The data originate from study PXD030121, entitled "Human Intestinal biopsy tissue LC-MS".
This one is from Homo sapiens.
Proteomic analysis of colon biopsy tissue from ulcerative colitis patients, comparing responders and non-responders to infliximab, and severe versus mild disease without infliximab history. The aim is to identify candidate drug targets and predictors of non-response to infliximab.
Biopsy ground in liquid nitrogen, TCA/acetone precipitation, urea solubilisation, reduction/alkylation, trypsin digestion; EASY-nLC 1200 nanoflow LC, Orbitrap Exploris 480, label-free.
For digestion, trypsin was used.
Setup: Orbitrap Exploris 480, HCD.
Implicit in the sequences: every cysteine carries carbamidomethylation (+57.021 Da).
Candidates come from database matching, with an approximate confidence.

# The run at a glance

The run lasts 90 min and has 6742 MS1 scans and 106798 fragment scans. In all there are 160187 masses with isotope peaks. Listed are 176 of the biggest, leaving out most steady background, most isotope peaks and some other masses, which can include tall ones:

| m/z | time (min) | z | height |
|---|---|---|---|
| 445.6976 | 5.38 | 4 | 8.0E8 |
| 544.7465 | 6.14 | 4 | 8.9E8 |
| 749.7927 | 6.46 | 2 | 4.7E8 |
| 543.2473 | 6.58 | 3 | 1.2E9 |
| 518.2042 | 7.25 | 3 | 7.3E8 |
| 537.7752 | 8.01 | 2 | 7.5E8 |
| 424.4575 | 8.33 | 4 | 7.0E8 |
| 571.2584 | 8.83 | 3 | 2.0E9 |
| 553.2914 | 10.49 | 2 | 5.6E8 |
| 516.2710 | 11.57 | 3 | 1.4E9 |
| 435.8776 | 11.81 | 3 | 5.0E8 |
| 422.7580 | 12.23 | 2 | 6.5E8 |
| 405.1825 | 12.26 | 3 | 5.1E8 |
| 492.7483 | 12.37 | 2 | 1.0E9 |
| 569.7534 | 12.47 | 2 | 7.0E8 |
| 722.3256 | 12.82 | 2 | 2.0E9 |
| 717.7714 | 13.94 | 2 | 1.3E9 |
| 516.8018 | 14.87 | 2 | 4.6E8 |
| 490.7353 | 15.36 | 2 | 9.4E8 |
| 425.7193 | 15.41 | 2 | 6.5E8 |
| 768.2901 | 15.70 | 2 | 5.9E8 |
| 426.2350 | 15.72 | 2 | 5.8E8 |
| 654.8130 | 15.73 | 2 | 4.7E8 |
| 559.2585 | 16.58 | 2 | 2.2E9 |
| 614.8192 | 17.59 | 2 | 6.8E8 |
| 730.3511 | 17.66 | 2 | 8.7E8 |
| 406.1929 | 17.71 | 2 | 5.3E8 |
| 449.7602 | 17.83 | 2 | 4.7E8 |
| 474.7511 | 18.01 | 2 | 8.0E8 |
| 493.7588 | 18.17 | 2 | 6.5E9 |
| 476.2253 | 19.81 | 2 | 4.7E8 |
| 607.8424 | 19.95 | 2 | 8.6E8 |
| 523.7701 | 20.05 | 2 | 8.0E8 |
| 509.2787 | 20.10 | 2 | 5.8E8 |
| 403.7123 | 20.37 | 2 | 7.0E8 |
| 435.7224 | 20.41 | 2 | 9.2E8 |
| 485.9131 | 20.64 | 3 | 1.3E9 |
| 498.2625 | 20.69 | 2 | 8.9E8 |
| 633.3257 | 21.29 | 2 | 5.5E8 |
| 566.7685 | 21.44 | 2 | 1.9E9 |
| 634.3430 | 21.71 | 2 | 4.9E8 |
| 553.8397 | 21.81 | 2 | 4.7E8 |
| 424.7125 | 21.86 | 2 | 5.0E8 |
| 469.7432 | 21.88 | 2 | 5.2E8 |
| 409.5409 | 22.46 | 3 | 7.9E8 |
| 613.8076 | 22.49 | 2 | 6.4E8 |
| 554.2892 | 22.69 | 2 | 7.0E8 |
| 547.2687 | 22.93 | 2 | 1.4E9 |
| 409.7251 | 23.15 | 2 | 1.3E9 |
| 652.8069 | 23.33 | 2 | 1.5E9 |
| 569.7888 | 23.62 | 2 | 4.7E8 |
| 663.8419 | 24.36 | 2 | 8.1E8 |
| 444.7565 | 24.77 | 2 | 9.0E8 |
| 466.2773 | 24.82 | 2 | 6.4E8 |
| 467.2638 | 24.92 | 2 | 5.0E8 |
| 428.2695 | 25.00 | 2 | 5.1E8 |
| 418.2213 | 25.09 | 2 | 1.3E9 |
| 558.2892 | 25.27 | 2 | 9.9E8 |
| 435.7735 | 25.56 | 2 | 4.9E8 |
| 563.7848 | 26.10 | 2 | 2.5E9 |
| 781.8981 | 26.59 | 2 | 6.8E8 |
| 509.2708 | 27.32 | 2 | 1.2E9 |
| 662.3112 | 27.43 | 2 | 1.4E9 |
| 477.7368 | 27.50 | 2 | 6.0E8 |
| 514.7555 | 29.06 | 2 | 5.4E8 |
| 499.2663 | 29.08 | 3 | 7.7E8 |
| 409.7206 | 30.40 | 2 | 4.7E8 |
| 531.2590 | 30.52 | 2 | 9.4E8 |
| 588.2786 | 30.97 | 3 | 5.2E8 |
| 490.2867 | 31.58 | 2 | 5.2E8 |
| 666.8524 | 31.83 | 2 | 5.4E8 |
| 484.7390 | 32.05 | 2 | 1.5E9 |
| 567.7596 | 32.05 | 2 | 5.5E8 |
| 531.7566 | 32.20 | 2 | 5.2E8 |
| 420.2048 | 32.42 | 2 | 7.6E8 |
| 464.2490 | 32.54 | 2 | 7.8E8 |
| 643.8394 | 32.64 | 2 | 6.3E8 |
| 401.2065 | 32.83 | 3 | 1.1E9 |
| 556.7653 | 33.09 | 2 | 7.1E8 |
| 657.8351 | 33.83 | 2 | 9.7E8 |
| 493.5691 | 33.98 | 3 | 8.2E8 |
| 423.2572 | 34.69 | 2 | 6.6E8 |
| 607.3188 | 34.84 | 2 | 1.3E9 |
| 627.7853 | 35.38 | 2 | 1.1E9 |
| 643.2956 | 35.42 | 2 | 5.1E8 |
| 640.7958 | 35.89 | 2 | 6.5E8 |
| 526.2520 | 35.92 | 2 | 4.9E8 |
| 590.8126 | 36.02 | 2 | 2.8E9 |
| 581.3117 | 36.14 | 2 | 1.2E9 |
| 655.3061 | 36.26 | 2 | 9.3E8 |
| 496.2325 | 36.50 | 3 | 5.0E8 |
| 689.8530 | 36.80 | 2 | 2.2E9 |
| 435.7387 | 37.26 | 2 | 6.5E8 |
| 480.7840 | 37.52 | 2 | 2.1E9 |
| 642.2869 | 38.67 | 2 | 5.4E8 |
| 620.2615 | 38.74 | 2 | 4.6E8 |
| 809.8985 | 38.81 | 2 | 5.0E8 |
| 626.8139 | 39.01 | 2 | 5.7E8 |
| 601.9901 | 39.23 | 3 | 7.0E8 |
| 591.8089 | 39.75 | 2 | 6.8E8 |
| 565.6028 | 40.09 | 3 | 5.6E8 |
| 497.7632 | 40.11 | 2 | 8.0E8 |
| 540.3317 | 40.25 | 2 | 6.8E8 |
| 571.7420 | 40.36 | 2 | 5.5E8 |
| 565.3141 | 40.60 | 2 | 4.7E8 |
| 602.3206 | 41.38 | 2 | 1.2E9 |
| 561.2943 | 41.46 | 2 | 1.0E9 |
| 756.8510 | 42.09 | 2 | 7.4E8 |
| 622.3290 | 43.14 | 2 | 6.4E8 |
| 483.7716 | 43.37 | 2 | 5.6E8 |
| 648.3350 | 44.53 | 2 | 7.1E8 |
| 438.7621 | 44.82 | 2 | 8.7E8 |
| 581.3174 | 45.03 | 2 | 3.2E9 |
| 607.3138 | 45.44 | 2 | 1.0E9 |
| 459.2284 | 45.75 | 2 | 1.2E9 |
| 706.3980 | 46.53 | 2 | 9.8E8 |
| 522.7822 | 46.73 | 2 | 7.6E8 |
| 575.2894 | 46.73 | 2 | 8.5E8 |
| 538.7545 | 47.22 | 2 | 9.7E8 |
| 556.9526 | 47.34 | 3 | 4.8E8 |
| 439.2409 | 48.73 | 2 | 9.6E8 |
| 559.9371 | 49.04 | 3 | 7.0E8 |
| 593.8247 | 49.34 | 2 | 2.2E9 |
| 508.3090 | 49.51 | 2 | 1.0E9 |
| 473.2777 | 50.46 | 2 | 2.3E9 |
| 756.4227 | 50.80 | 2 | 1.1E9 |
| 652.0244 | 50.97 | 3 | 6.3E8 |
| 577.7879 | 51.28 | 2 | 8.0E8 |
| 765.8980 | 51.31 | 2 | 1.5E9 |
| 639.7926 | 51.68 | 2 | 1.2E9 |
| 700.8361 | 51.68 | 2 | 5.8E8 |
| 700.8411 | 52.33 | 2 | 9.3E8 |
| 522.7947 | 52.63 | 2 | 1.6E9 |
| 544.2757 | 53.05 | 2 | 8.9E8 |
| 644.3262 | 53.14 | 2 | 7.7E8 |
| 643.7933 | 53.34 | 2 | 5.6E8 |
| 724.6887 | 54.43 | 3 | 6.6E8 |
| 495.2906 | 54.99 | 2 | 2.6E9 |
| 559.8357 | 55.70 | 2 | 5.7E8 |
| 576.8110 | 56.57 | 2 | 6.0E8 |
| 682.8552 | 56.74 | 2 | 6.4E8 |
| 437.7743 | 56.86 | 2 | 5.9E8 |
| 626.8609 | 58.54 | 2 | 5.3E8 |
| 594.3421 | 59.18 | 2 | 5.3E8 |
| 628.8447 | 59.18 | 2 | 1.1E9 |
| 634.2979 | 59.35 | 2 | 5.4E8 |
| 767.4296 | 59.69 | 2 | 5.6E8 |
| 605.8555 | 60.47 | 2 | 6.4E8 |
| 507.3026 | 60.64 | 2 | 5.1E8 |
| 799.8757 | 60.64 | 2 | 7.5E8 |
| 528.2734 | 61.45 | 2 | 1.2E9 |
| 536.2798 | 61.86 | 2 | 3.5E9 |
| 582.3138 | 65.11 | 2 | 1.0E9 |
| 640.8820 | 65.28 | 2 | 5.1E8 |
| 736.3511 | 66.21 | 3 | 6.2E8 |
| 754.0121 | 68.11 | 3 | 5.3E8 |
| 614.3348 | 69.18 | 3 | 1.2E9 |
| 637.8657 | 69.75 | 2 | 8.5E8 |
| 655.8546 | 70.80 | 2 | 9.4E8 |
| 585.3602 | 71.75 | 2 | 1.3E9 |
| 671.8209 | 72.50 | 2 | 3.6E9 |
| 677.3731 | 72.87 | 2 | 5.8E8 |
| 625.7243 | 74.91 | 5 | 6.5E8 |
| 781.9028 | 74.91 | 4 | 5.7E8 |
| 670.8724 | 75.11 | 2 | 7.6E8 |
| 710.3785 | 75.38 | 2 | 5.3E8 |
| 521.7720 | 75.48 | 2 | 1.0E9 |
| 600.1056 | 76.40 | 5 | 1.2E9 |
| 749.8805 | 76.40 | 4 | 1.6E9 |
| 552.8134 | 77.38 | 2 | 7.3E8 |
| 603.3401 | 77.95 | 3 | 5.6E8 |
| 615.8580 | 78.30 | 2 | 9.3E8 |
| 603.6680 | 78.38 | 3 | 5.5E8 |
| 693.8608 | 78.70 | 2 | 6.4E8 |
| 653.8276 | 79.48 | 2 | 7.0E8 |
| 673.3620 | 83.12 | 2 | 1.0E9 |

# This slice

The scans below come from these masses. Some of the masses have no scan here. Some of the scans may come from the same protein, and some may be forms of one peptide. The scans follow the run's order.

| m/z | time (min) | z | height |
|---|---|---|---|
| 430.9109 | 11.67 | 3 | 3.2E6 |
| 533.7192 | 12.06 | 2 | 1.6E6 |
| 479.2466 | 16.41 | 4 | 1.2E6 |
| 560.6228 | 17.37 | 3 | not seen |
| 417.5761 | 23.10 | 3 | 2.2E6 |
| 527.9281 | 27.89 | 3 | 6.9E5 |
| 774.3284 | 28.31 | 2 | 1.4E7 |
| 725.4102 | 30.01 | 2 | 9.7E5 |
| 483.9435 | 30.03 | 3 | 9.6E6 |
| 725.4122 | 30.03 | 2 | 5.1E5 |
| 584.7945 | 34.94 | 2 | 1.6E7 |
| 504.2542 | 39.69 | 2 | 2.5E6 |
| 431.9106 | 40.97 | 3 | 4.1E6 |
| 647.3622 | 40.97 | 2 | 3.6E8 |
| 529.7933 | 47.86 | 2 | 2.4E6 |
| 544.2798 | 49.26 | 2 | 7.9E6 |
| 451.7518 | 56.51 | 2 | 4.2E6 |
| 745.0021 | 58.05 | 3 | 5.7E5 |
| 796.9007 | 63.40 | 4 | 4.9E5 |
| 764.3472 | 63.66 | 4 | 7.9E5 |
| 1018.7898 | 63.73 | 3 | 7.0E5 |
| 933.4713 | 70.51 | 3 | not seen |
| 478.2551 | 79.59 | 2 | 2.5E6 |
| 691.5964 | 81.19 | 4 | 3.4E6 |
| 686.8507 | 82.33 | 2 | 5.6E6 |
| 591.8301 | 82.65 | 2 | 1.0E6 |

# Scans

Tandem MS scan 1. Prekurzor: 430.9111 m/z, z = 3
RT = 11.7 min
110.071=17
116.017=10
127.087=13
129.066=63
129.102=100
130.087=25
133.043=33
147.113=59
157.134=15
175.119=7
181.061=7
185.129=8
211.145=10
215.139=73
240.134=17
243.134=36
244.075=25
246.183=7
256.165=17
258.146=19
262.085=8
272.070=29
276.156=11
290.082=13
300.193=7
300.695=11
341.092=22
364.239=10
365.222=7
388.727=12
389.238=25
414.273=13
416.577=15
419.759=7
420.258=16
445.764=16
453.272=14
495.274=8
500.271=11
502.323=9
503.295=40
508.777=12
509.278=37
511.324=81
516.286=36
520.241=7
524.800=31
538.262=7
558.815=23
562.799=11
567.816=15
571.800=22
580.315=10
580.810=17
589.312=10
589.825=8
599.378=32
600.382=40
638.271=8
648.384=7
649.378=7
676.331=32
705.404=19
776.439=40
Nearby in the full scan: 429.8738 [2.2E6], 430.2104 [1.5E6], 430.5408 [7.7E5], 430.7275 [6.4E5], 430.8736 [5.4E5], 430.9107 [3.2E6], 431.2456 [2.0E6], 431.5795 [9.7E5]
Leading candidate: LETK(+43.01)AGHPPAVK (85%)
Fragment matches:
110.071	imm H
129.102	y1-H2O
130.087	y1-NH3
147.113	y1
215.139	a2
243.134	b2
246.183	y2
256.165	y5^2+
258.146	b4^2+
300.193	y3-NH3
365.222	PPAV internal
388.727	y8^2+
414.273	y4
511.324	y5
516.286	y10-NH3^2+
524.800	y10^2+
580.315	y11-H2O^2+
580.810	y11-NH3^2+
648.384	y6
705.404	y7
776.439	y8

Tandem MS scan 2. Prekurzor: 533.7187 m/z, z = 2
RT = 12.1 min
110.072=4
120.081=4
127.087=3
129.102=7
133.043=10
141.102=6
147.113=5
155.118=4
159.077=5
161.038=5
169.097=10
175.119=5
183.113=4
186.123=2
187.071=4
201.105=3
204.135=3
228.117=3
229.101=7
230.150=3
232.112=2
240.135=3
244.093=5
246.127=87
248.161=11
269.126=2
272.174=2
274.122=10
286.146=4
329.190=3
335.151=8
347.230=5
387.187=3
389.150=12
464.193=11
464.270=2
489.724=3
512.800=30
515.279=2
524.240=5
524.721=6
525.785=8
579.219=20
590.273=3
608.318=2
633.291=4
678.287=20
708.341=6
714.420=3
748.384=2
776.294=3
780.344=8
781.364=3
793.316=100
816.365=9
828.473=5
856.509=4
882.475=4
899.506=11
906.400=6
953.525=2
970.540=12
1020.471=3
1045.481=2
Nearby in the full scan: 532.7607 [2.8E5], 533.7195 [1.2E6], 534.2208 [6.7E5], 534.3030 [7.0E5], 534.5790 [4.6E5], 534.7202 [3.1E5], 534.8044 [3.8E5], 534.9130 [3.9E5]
Leading candidate: CIDVDECR (50%) / CLDVDECR (50%)
The sequence fits with Ile and with Leu.
Fragment matches, taking the likeliest candidate:
133.043	a1
175.119	y1
246.127	a2
274.122	b2
335.151	y2
389.150	b3
464.193	y3
579.219	y4
678.287	y5
776.294	y6-NH3
793.316	y6
906.400	y7

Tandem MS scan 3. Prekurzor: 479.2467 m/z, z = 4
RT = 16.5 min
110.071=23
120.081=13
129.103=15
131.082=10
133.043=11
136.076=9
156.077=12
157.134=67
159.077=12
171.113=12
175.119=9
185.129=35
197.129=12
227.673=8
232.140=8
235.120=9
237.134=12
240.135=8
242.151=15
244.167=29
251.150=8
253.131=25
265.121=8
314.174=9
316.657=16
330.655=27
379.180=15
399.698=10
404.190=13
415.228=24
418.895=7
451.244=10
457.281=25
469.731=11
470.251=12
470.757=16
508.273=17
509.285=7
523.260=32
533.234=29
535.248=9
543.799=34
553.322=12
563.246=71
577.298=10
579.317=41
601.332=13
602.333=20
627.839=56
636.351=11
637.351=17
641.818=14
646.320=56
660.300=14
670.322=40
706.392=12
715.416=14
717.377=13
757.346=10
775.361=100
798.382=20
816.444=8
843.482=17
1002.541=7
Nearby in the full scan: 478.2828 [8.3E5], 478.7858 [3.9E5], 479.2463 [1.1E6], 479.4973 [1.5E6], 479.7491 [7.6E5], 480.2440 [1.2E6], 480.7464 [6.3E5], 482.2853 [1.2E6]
Leading candidate: GDKDFPPAAAQVAHQKPH (99%)
Fragment matches:
110.071	imm H
120.081	imm F
156.077	y1
235.120	y2-H2O
240.135	PAA internal
253.131	y2
330.655	b6^2+
379.180	b7^2+
418.895	y12^3+
451.244	y13^3+
508.273	y9^2+
509.285	y4
535.248	a5
543.799	y10^2+
563.246	b5
579.317	y11^2+
627.839	y12^2+
660.300	b6
717.377	y6
757.346	b7
816.444	y7

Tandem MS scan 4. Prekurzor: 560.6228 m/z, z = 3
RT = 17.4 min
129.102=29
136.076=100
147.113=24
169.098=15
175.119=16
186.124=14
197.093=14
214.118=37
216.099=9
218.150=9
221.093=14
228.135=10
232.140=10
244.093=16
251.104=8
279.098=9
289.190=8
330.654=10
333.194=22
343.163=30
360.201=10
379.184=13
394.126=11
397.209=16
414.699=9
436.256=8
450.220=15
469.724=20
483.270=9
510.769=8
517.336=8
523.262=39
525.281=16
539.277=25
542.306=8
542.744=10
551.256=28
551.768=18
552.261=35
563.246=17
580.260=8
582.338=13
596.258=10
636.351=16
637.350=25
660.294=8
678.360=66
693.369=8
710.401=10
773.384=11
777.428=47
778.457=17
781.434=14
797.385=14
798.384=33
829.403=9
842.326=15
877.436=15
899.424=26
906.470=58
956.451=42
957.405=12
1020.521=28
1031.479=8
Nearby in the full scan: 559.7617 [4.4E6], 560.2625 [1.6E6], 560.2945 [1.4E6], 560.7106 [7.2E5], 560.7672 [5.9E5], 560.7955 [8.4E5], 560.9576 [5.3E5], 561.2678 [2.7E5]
Against scan 3, this peptide measures about 234.11 Da lighter. Recurring here: that scan's b5, b6, b6^2+ and b7^2+. Moved by the same mass: that scan's y6 to 483.270 (y4 here), y7 to 582.338 (y5 here).
Leading candidate: GDKDFPPAAAQVAHQK (99%)
Fragment matches:
129.102	y1-H2O
147.113	y1
330.654	b6^2+
379.184	b7^2+
414.699	b8^2+
450.220	b9^2+
483.270	y4
563.246	b5
582.338	y5
660.294	b6
693.369	y6-NH3
710.401	y6
781.434	y7
899.424	b9
906.470	y9-NH3

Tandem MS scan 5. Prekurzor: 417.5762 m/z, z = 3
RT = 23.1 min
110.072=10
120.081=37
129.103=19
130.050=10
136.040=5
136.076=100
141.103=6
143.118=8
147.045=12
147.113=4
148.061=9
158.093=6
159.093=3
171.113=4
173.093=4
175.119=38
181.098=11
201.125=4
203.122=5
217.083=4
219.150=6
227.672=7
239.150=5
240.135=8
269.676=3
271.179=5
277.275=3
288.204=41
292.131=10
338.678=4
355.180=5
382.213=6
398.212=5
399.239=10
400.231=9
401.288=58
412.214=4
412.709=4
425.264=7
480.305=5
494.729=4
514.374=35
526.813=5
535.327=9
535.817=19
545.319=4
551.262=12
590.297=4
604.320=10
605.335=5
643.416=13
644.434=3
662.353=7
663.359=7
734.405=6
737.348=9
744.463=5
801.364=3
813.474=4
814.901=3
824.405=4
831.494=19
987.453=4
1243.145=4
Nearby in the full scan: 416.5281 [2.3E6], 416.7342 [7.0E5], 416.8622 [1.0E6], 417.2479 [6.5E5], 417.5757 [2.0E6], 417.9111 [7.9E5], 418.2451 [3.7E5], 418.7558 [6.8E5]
Leading candidate: YQKSTELLIR (99%)
Fragment matches:
136.076	imm Y
158.093	y1-NH3
175.119	y1
271.179	y2-NH3
288.204	y2
292.131	b2
401.288	y3
514.374	y4
535.327	y9-H2O^2+
535.817	y9-NH3^2+
590.297	b5-H2O
643.416	y5
737.348	b6
744.463	y6
831.494	y7

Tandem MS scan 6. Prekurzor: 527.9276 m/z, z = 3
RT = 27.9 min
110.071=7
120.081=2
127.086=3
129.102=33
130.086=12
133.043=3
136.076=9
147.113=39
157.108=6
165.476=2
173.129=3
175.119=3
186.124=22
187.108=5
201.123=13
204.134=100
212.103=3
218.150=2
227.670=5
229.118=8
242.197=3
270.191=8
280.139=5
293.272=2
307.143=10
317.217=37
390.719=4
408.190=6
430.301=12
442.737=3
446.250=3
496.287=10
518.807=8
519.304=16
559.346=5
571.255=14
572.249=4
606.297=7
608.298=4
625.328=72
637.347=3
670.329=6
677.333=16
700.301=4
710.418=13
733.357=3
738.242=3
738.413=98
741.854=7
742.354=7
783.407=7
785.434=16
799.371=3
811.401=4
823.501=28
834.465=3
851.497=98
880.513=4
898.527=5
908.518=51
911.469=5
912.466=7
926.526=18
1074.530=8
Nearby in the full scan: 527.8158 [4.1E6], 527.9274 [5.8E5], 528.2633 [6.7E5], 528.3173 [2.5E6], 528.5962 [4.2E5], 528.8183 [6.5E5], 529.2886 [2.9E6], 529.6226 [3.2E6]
Leading candidate: VEAAHYQLVYTCK (99%)
Fragment matches:
110.071	imm H
129.102	y1-H2O
130.086	y1-NH3
133.043	imm C(cam)
136.076	imm Y
147.113	y1
201.123	a2
229.118	b2
307.143	y2
408.190	y3
571.255	y4
606.297	y9^2+
677.333	y11^2+
741.854	y12^2+
742.354	y12^2+ iso1
783.407	y6
799.371	b7
911.469	y7
1074.530	y8
Likely also present: RIPEEILGK/2 at m/z 527.82, with y2 204.134, b2 270.191, y3 317.217, y4 430.301, b4 496.287, y5 559.346, b5 625.328, b6 738.413, y7 785.434, b7 851.497, y8 898.527, b8 908.518

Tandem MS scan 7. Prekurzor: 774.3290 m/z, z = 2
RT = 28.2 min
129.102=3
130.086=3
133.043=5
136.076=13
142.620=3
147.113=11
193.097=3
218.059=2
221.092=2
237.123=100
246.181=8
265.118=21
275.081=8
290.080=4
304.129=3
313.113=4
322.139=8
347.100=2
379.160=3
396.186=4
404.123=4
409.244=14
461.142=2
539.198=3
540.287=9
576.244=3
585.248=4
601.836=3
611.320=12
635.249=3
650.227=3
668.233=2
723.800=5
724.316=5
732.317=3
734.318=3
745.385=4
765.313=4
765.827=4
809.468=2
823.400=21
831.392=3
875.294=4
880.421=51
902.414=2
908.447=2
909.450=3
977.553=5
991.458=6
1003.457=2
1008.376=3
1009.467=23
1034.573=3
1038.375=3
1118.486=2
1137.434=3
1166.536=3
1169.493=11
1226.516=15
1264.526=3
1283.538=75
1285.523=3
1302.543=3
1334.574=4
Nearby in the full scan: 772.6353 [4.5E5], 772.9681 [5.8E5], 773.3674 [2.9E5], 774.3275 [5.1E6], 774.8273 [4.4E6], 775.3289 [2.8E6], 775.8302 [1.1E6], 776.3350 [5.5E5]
Leading candidate: TYGGCEGPDAMYVK (99%)
Fragment matches:
129.102	y1-H2O
130.086	y1-NH3
133.043	imm C(cam)
136.076	imm Y
147.113	y1
193.097	YG-CO internal
218.059	GC internal
221.092	YG internal
237.123	a2
246.181	y2
265.118	b2
275.081	GGC internal
290.080	CE internal
304.129	b3-H2O
322.139	b3
347.100	GCE internal
379.160	b4
404.123	GGCE internal
409.244	y3
540.287	y4
576.244	y10-H2O^2+
585.248	y10^2+
611.320	y5
650.227	b6-H2O
668.233	b6
723.800	y13^2+
823.400	y7
880.421	y8
991.458	y9-H2O
1008.376	b10
1009.467	y9
1169.493	y10
1226.516	y11
1283.538	y12

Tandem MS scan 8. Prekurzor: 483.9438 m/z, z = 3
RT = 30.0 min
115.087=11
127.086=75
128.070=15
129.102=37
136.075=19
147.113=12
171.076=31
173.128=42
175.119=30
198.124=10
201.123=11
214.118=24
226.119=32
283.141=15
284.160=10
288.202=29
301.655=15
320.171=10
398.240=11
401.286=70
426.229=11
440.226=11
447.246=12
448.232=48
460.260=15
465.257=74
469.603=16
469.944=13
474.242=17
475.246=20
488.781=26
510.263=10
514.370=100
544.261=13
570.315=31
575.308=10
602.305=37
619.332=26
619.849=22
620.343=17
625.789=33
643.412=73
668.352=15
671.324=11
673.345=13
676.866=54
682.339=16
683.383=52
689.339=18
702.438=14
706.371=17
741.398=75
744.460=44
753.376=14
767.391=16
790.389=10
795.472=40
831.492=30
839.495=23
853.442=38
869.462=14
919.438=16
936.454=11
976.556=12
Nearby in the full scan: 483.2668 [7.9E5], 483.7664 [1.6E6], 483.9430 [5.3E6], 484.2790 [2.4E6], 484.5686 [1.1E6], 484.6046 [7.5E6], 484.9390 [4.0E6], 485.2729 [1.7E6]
Against scan 5, this peptide measures about 199.10 Da heavier. The peaks in common include scan 5's y1, y2, y3, y4, y5, y6 and y7. Shifted by that mass: that scan's b6 to 936.454 (b7 here).
Leading candidate: RYQK(+43.01)STELLIR (90%)
Fragment matches:
136.075	imm Y
175.119	y1
288.202	y2
301.655	b4-NH3^2+
320.171	b2
401.286	y3
448.232	b3
514.370	y4
602.305	b4-NH3
619.332	b4
643.412	y5
689.339	b5-NH3
744.460	y6
790.389	b6-NH3
831.492	y7
936.454	b7

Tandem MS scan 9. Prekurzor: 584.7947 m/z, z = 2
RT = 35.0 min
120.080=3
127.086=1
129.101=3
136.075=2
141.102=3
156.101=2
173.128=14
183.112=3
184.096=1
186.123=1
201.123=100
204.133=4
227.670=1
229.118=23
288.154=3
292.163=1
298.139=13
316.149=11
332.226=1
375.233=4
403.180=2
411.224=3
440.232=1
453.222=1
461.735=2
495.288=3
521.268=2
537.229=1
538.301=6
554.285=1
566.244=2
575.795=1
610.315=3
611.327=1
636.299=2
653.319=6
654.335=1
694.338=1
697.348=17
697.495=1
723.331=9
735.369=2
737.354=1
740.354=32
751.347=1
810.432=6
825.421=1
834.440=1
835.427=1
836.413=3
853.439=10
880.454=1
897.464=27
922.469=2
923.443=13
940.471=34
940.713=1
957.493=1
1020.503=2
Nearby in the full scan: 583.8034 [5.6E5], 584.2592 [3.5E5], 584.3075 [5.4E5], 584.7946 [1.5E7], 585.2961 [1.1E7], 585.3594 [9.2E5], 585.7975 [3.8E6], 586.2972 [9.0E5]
Leading candidate: DISLSDYK(+43.01)GK (90%)
Fragment matches:
129.101	y1-H2O
136.075	imm Y
186.123	y2-H2O
201.123	a2
204.133	y2
229.118	b2
288.154	a3
298.139	b3-H2O
316.149	b3
375.233	y3
403.180	SLSD internal
411.224	b4-H2O
461.735	y8-H2O^2+
521.268	y4-NH3
537.229	SDYK(+43.01) internal
538.301	y4
636.299	y5-NH3
653.319	y5
723.331	y6-NH3
740.354	y6
835.427	y7-H2O
836.413	y7-NH3
853.439	y7
923.443	y8-NH3
940.471	y8

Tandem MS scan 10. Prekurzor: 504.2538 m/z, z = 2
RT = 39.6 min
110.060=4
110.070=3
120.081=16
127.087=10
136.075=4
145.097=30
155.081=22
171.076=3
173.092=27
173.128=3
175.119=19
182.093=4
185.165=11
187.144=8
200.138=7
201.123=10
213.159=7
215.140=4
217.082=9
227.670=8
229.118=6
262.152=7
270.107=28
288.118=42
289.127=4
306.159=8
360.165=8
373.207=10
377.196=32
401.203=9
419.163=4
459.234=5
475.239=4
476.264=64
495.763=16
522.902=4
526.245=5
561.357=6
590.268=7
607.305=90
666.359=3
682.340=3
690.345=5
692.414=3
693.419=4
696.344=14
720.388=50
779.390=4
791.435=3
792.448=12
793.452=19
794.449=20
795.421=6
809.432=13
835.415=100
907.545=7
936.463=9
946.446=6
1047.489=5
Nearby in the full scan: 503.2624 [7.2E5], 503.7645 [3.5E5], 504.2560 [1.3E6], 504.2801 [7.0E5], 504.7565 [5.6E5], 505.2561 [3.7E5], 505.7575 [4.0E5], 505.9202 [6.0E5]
Leading candidate: ATDLMVAMR (99%)
Fragment matches:
145.097	a2
155.081	b2-H2O
173.092	b2
175.119	y1
201.123	DL-CO internal
217.082	TD internal
229.118	DL internal
270.107	b3-H2O
288.118	b3
306.159	y2
360.165	y3-NH3
373.207	a4
377.196	y3
401.203	b4
459.234	y4-NH3
476.264	y4
607.305	y5
720.388	y6
835.415	y7
936.463	y8

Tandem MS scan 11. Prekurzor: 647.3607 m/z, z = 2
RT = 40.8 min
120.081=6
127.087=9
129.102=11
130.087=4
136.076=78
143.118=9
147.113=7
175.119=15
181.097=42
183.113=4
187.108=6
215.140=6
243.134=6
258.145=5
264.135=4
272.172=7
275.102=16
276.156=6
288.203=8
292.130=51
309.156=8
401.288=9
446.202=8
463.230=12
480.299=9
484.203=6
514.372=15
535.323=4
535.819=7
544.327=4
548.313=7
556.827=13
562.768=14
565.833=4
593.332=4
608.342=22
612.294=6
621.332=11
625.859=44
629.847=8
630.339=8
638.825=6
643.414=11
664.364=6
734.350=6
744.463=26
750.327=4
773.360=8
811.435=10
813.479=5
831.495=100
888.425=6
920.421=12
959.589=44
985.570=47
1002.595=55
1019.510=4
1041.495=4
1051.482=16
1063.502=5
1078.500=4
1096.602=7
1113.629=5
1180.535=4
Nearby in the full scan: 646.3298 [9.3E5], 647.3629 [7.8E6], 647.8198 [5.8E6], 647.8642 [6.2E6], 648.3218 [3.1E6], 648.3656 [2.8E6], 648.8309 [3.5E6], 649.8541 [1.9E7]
Against scan 5, this peptide measures about 43.00 Da heavier. The peaks in common include scan 5's b2, y1, y2, y3, y4, y5, y6 and y7.
Leading candidate: YQK(+43.01)STELLIR (90%)
Fragment matches:
136.076	imm Y
175.119	y1
215.140	EL-CO internal
243.134	EL internal
264.135	a2
275.102	b2-NH3
288.203	y2
292.130	b2
401.288	y3
446.202	b3-NH3
463.230	b3
514.372	y4
556.827	y9-H2O^2+
565.833	y9^2+
643.414	y5
744.463	y6
813.479	y7-H2O
831.495	y7
985.570	y8-NH3
1002.595	y8
1113.629	y9-NH3

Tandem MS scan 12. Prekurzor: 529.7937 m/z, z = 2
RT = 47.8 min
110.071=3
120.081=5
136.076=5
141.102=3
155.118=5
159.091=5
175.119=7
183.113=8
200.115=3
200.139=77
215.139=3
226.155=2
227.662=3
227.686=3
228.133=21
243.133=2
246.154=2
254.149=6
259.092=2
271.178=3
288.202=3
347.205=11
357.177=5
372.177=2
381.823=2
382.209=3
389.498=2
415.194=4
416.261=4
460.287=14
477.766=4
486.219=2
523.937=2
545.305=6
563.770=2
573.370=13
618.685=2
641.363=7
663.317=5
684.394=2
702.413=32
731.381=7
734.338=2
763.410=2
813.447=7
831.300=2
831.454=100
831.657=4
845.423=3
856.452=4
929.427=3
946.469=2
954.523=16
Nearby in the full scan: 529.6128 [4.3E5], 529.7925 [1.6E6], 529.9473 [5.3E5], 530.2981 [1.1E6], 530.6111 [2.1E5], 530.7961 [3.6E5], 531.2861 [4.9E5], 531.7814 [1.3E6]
Leading candidate: NIEEILTAR (99%)
Fragment matches:
175.119	y1
200.139	a2
215.139	LT internal
228.133	b2
243.133	IE internal
246.154	y2
259.092	EE internal
347.205	y3
357.177	b3
372.177	IEE internal
460.287	y4
486.219	b4
573.370	y5
702.413	y6
831.454	y7

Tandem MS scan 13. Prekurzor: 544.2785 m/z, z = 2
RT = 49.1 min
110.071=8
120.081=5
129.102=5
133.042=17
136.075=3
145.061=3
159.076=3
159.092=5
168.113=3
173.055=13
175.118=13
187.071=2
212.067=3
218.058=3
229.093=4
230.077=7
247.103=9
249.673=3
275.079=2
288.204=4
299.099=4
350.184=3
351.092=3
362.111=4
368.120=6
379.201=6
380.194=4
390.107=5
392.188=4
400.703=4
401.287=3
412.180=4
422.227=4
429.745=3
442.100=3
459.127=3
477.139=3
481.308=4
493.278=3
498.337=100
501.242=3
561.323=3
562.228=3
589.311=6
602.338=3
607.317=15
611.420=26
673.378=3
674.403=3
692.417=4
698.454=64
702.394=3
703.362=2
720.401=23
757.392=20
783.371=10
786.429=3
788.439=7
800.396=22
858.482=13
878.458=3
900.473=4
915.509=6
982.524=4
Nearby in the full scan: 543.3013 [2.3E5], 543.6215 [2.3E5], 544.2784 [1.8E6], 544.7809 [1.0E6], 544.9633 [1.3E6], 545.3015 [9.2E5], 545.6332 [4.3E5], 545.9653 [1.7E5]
Leading candidate: DGGCSLPILR (99%)
Fragment matches:
133.042	imm C(cam)
145.061	a2
173.055	b2
175.118	y1
212.067	b3-H2O
218.058	GC internal
230.077	b3
275.079	GGC internal
288.204	y2
362.111	a4
390.107	b4
401.287	y3
429.745	y7^2+
459.127	b5-H2O
477.139	b5
481.308	y4-NH3
498.337	y4
611.420	y5
698.454	y6
858.482	y7
915.509	y8

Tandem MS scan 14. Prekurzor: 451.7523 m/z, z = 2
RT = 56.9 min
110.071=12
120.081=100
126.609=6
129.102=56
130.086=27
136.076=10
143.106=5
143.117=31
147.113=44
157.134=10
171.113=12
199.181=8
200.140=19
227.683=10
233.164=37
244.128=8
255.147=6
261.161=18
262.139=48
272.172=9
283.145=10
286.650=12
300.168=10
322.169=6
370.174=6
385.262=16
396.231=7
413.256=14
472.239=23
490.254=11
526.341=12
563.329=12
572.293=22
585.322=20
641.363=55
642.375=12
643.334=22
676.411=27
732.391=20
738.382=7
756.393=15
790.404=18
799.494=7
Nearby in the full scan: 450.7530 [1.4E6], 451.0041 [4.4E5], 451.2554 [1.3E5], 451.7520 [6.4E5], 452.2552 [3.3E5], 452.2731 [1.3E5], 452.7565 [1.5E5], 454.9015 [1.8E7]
Leading candidate: GLFIID(-18.01)DK (80%)
Fragment matches:
120.081	imm F
129.102	y1-H2O
130.086	y1-NH3
143.117	a2
147.113	y1
171.113	b2
233.164	LF-CO internal
244.128	y2-H2O
261.161	LF internal
262.139	y2
300.168	b3-H2O
413.256	b4-H2O
472.239	y4
526.341	b5-H2O
585.322	y5
641.363	b6
732.391	y6
738.382	b7-H2O
756.393	b7

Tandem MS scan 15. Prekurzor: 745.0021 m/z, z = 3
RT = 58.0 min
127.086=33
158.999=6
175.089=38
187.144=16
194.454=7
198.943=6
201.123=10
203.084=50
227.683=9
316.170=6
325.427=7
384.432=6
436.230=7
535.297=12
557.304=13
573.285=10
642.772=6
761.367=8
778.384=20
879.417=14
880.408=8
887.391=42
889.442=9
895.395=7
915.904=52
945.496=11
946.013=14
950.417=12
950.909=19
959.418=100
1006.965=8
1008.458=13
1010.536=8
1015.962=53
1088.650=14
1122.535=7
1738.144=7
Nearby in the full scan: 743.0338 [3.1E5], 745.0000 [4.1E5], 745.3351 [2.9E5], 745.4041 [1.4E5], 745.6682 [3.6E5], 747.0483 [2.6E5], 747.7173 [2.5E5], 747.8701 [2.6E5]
Leading candidate: AMLSGPGQFAENETNEVNFR and a sodium ion in place of a proton (+21.982 Da), position not fixed by the fragments (90%)
Fragment matches:
175.089	a2
201.123	LS internal
203.084	b2
316.170	b3
436.230	y3
535.297	y4
778.384	y6
887.391	y15^2+
915.904	y16^2+
950.417	y17-H2O^2+
950.909	y17-NH3^2+
959.418	y17^2+
1006.965	y18-H2O^2+
1015.962	y18^2+

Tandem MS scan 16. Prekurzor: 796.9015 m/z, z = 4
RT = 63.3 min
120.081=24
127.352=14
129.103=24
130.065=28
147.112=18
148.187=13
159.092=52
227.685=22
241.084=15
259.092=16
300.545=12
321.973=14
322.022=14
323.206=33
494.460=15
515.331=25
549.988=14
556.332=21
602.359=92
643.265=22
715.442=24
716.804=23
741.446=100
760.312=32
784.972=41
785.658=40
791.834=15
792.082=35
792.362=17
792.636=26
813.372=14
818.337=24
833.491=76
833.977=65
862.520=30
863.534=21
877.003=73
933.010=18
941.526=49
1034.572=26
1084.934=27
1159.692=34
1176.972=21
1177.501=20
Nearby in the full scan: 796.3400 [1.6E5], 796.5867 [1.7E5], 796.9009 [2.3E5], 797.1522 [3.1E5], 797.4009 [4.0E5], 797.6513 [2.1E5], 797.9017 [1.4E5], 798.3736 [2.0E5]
Leading candidate: EEKDKDDQEWESPSPPKPTVFISGVIAR (90%)
Fragment matches:
120.081	imm F
159.092	imm W
241.084	b2-H2O
259.092	b2
323.206	PPK internal
515.331	y5
602.359	y6
643.265	b10-H2O^2+
715.442	y7
716.804	b11^2+
741.446	y14^2+
760.312	b12^2+
784.972	y15^2+
792.636	prec-NH3^4+
833.491	y16^2+
862.520	y8
877.003	y17^2+
933.010	y18-NH3^2+
941.526	y18^2+
1034.572	y19^2+
1159.692	y11

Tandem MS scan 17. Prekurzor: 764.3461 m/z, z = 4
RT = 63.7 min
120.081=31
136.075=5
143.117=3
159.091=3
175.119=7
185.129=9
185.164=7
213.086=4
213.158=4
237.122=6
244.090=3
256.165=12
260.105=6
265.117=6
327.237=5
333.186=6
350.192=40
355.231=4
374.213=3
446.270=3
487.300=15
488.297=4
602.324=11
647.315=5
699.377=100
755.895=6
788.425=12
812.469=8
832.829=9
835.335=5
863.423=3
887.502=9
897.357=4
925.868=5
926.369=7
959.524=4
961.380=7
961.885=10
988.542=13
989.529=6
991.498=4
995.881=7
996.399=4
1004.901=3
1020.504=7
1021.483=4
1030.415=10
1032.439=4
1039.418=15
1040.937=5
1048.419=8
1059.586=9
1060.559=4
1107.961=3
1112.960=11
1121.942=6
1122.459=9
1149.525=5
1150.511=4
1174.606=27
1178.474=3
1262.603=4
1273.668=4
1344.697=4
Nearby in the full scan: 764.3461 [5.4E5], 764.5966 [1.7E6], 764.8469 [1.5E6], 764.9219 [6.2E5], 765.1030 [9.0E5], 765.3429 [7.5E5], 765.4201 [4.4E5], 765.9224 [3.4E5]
Leading candidate: GAMMGCSNPHPHCQVWASSFLPDIAQR (90%)
Fragment matches:
120.081	imm F
159.091	imm W
175.119	y1
185.129	IA internal
213.086	PD internal
260.105	b3
350.192	y6^2+
374.213	y3
487.300	y4
602.324	y5
699.377	y6
812.469	y7
832.829	b15^2+
925.868	b16^2+
926.369	b16^2+ iso1
959.524	y8
961.380	b17^2+
961.885	b17^2+ iso1
996.399	b18-NH3^2+
1004.901	b18^2+
1039.418	b19-H2O^2+
1048.419	b19^2+
1112.960	b20-H2O^2+
1121.942	b20^2+

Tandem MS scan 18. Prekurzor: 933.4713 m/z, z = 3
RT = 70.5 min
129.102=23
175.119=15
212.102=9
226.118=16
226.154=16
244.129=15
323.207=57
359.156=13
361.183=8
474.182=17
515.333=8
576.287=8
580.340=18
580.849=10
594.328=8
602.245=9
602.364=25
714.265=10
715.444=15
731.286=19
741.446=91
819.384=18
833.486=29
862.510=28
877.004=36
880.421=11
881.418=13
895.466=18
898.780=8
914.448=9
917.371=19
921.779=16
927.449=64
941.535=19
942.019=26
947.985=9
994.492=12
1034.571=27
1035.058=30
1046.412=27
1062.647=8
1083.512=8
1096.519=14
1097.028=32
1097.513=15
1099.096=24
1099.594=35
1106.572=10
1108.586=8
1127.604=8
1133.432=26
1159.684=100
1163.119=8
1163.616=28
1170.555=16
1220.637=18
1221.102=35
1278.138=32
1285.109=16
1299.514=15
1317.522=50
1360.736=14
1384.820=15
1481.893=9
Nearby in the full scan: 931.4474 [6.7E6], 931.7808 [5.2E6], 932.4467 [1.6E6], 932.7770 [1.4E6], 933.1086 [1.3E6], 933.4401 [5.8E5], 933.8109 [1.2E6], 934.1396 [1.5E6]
Relative to scan 16, this peptide measures about 386.18 Da lighter. Recurring here: that scan's y7, y8, y11, y14^2+, y16^2+, y17^2+, y18^2+ and y19^2+.
Leading candidate: DKDDQEWESPSPPKPTVFISGVIAR (99%)
Fragment matches:
175.119	y1
226.118	b2-H2O
226.154	PK internal
244.129	b2
323.207	PPK internal
359.156	b3
474.182	b4
515.333	y5
580.340	y11^2+
602.245	b5
602.364	y6
714.265	b6-NH3
715.444	y7
731.286	b6
741.446	y14^2+
833.486	y16^2+
862.510	y8
877.004	y17^2+
917.371	b7
941.535	y18^2+
1034.571	y19^2+
1046.412	b8
1062.647	y10
1099.096	y20^2+
1099.594	y20^2+ iso1
1133.432	b9
1159.684	y11
1163.119	y21^2+
1220.637	y22^2+
1278.138	y23^2+
1299.514	b11-H2O
1317.522	b11
1384.820	y13
1481.893	y14

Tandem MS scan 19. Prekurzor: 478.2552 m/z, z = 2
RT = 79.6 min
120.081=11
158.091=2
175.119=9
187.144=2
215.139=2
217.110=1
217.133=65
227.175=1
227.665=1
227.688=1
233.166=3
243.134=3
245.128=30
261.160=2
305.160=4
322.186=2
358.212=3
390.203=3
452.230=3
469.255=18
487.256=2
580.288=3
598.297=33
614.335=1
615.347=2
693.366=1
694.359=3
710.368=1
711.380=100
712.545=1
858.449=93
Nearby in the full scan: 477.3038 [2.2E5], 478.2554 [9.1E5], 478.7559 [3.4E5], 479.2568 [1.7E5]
Leading candidate: PFLEFFR (99%)
Fragment matches:
120.081	imm F
158.091	y1-NH3
175.119	y1
215.139	LE-CO internal
217.133	a2
233.166	FL-CO internal
243.134	LE internal
245.128	b2
261.160	FL internal
305.160	y2-NH3
322.186	y2
358.212	b3
390.203	FLE internal
452.230	y3-NH3
469.255	y3
487.256	b4
580.288	y4-H2O
598.297	y4
693.366	y5-H2O
694.359	y5-NH3
711.380	y5
858.449	y6

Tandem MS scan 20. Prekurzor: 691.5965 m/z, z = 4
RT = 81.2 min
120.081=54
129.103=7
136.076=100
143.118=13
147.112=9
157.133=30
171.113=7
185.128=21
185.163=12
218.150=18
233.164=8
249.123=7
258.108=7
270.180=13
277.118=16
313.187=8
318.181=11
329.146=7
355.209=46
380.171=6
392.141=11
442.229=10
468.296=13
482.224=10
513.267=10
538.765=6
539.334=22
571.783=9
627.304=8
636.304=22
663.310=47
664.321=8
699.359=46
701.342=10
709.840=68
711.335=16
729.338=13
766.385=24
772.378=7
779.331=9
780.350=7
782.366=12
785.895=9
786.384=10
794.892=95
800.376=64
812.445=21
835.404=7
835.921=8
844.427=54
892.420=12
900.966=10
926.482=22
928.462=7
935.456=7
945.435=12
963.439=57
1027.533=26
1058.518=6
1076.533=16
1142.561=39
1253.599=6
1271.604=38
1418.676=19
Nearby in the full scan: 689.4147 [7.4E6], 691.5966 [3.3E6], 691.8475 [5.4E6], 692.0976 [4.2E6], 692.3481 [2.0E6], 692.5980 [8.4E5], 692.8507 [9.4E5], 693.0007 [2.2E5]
Leading candidate: ALQEASEAYLVGLFEDTNLCAIHAK (99%)
Fragment matches:
120.081	imm F
129.103	y1-H2O
136.076	imm Y
143.118	GL-CO internal
147.112	y1
157.133	a2
171.113	GL internal
185.128	b2
218.150	y2
249.123	FE-CO internal
258.108	QE internal
270.180	LVG internal
277.118	FE internal
313.187	b3
318.181	GLF internal
329.146	QEA internal
355.209	y3
392.141	FED internal
442.229	b4
468.296	y4
513.267	b5
539.334	y5
571.783	y10^2+
627.304	y11-H2O^2+
636.304	y11^2+
699.359	y6
701.342	a7
709.840	y12^2+
711.335	b7-H2O
729.338	b7
766.385	y13^2+
772.378	a8
782.366	b8-H2O
785.895	y14-H2O^2+
786.384	y14-NH3^2+
794.892	y14^2+
800.376	b8
812.445	y7
835.921	y15-NH3^2+
844.427	y15^2+
900.966	y16^2+
926.482	y8
945.435	b9-H2O
963.439	b9
1027.533	y9
1058.518	b10-H2O
1076.533	b10
1142.561	y10
1253.599	y11-H2O
1271.604	y11
1418.676	y12

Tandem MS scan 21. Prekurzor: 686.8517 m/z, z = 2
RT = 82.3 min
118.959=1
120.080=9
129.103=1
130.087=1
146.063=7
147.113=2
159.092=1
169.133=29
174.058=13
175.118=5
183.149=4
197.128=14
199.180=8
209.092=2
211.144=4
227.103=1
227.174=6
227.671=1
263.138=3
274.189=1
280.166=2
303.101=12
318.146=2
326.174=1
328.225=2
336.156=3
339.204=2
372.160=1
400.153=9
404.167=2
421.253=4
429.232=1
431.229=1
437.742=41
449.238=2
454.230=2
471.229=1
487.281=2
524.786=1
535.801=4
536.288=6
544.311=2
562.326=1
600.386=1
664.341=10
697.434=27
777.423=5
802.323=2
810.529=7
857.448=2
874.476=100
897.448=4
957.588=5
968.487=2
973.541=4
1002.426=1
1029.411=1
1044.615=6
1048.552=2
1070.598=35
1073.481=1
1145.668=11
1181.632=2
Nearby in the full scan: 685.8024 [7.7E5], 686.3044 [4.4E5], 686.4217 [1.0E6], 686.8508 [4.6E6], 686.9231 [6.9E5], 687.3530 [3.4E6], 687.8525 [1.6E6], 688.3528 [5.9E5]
Leading candidate: (+42.01)-MEPVPLQDFVR (99%)
Fragment matches:
120.080	imm F
146.063	a1
169.133	PV-CO internal
174.058	b1
175.118	y1
183.149	PL-CO internal
197.128	PV internal
209.092	EP-H2O internal
211.144	PL internal
227.103	EP internal
274.189	y2
303.101	b2
339.204	PLQ internal
372.160	a3
400.153	b3
421.253	y3
429.232	y7-NH3^2+
437.742	y7^2+
454.230	PLQD internal
487.281	y8^2+
535.801	y9^2+
536.288	y4
664.341	y5
777.423	y6
857.448	y7-NH3
874.476	y7
973.541	y8
1070.598	y9
1181.632	y10-H2O
Likely also present: LLTSFLPAQLLR/2 at m/z 686.42, with b2 227.174, b3 328.225, b5 562.326, y5 600.386, y6 697.434, y8 957.588, y9 1044.615, y10 1145.668

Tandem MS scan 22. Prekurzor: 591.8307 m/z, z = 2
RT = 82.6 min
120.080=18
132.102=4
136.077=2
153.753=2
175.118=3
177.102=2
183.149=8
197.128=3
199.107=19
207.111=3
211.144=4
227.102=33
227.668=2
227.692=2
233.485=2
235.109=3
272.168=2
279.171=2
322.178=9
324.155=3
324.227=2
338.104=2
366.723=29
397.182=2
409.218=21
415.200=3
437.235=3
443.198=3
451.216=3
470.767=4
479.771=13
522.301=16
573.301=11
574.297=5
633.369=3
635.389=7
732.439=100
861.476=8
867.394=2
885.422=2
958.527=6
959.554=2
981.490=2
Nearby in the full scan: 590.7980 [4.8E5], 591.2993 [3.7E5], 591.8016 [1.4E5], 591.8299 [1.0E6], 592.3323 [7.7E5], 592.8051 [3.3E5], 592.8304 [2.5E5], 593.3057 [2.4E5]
Leading candidate: (-17.03)-QLPEPLISFR (99%)
Fragment matches:
120.080	imm F
175.118	y1
183.149	LP-CO internal
197.128	a2
199.107	PE-CO internal
207.111	b2-H2O
211.144	LP internal
227.102	PE internal
235.109	SF internal
322.178	b3
324.155	PEP internal
324.227	PLI internal
366.723	y6^2+
409.218	y3
437.235	LPEP internal
451.216	b4
470.767	y8-H2O^2+
479.771	y8^2+
522.301	y4
635.389	y5
732.439	y6
861.476	b8
958.527	y8

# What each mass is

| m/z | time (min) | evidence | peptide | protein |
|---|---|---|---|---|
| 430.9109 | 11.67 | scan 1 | LETK(+43.01)AGHPPAVK | DAP |
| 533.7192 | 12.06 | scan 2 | CIDVDECR (I or L uncertain) | LTBP4 |
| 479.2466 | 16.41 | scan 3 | GDKDFPPAAAQVAHQKPH | DAP |
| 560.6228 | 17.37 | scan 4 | GDKDFPPAAAQVAHQK | DAP |
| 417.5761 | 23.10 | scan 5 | YQKSTELLIR | H3-3A (or a close relative) |
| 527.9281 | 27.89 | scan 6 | VEAAHYQLVYTCK | DNLZ |
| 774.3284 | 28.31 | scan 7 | TYGGCEGPDAMYVK | ELOC |
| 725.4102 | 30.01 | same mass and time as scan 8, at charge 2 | RYQK(+43.01)STELLIR | H3-3A (or a close relative) |
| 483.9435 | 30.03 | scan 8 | RYQK(+43.01)STELLIR | H3-3A (or a close relative) |
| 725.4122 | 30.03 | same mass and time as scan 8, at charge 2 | RYQK(+43.01)STELLIR | H3-3A (or a close relative) |
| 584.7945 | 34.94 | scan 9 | DISLSDYK(+43.01)GK | PRDX1 |
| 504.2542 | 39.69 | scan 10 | ATDLMVAMR | CALML4 |
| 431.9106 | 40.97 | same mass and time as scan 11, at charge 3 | YQK(+43.01)STELLIR | H3-3A (or a close relative) |
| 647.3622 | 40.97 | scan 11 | YQK(+43.01)STELLIR | H3-3A (or a close relative) |
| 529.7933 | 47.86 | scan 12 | NIEEILTAR | DNLZ |
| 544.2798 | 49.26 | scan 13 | DGGCSLPILR | LTBP4 |
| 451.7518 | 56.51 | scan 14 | GLFIID(-18.01)DK (uncertain) | PRDX1 (or a close relative), if the peptide is right |
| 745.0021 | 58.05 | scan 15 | AMLSGPGQFAENETNEVNFR and a sodium ion in place of a proton (+21.982 Da), position not fixed by the fragments | ELOC |
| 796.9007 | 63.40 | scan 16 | EEKDKDDQEWESPSPPKPTVFISGVIAR | DAP |
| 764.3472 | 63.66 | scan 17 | GAMMGCSNPHPHCQVWASSFLPDIAQR | GALT |
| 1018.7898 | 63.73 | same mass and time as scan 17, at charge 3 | GAMMGCSNPHPHCQVWASSFLPDIAQR | GALT |
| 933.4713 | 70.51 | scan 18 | DKDDQEWESPSPPKPTVFISGVIAR | DAP |
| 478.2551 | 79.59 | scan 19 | PFLEFFR | CPNE1 |
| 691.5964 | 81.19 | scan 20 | ALQEASEAYLVGLFEDTNLCAIHAK | H3-3A (or a close relative) |
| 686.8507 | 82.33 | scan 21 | (+42.01)-MEPVPLQDFVR | THEMIS2 |
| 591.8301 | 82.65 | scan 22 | (-17.03)-QLPEPLISFR | ARHGAP45 |

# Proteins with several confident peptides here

- Scans 1, 3, 4, 16 and 18: 5 peptides of Death-associated protein 1 (DAP, P51397). These scans cover residues 9-20 and 38-83 of its 102 residues.
- Scans 2 and 13: 2 peptides of Latent-transforming growth factor beta-binding protein 4 (LTBP4, Q8N2S1). These scans cover residues 415-424 and 585-592 of its 1624 residues.
- Scans 5, 8, 11 and 20: 3 peptides of Histone H3.3 (H3-3A, P84243). These scans cover residues 54-64 and 92-116 of its 136 residues. Each could also come from a close relative.
- Scans 6 and 12: 2 peptides of DNL-type zinc finger protein (DNLZ, Q5SXM8). These scans cover residues 64-76 and 124-132 of its 178 residues.
- Scans 7 and 15: 2 peptides of Elongin-C (ELOC, Q15369). These scans cover residues 7-20 and 44-63 of its 112 residues.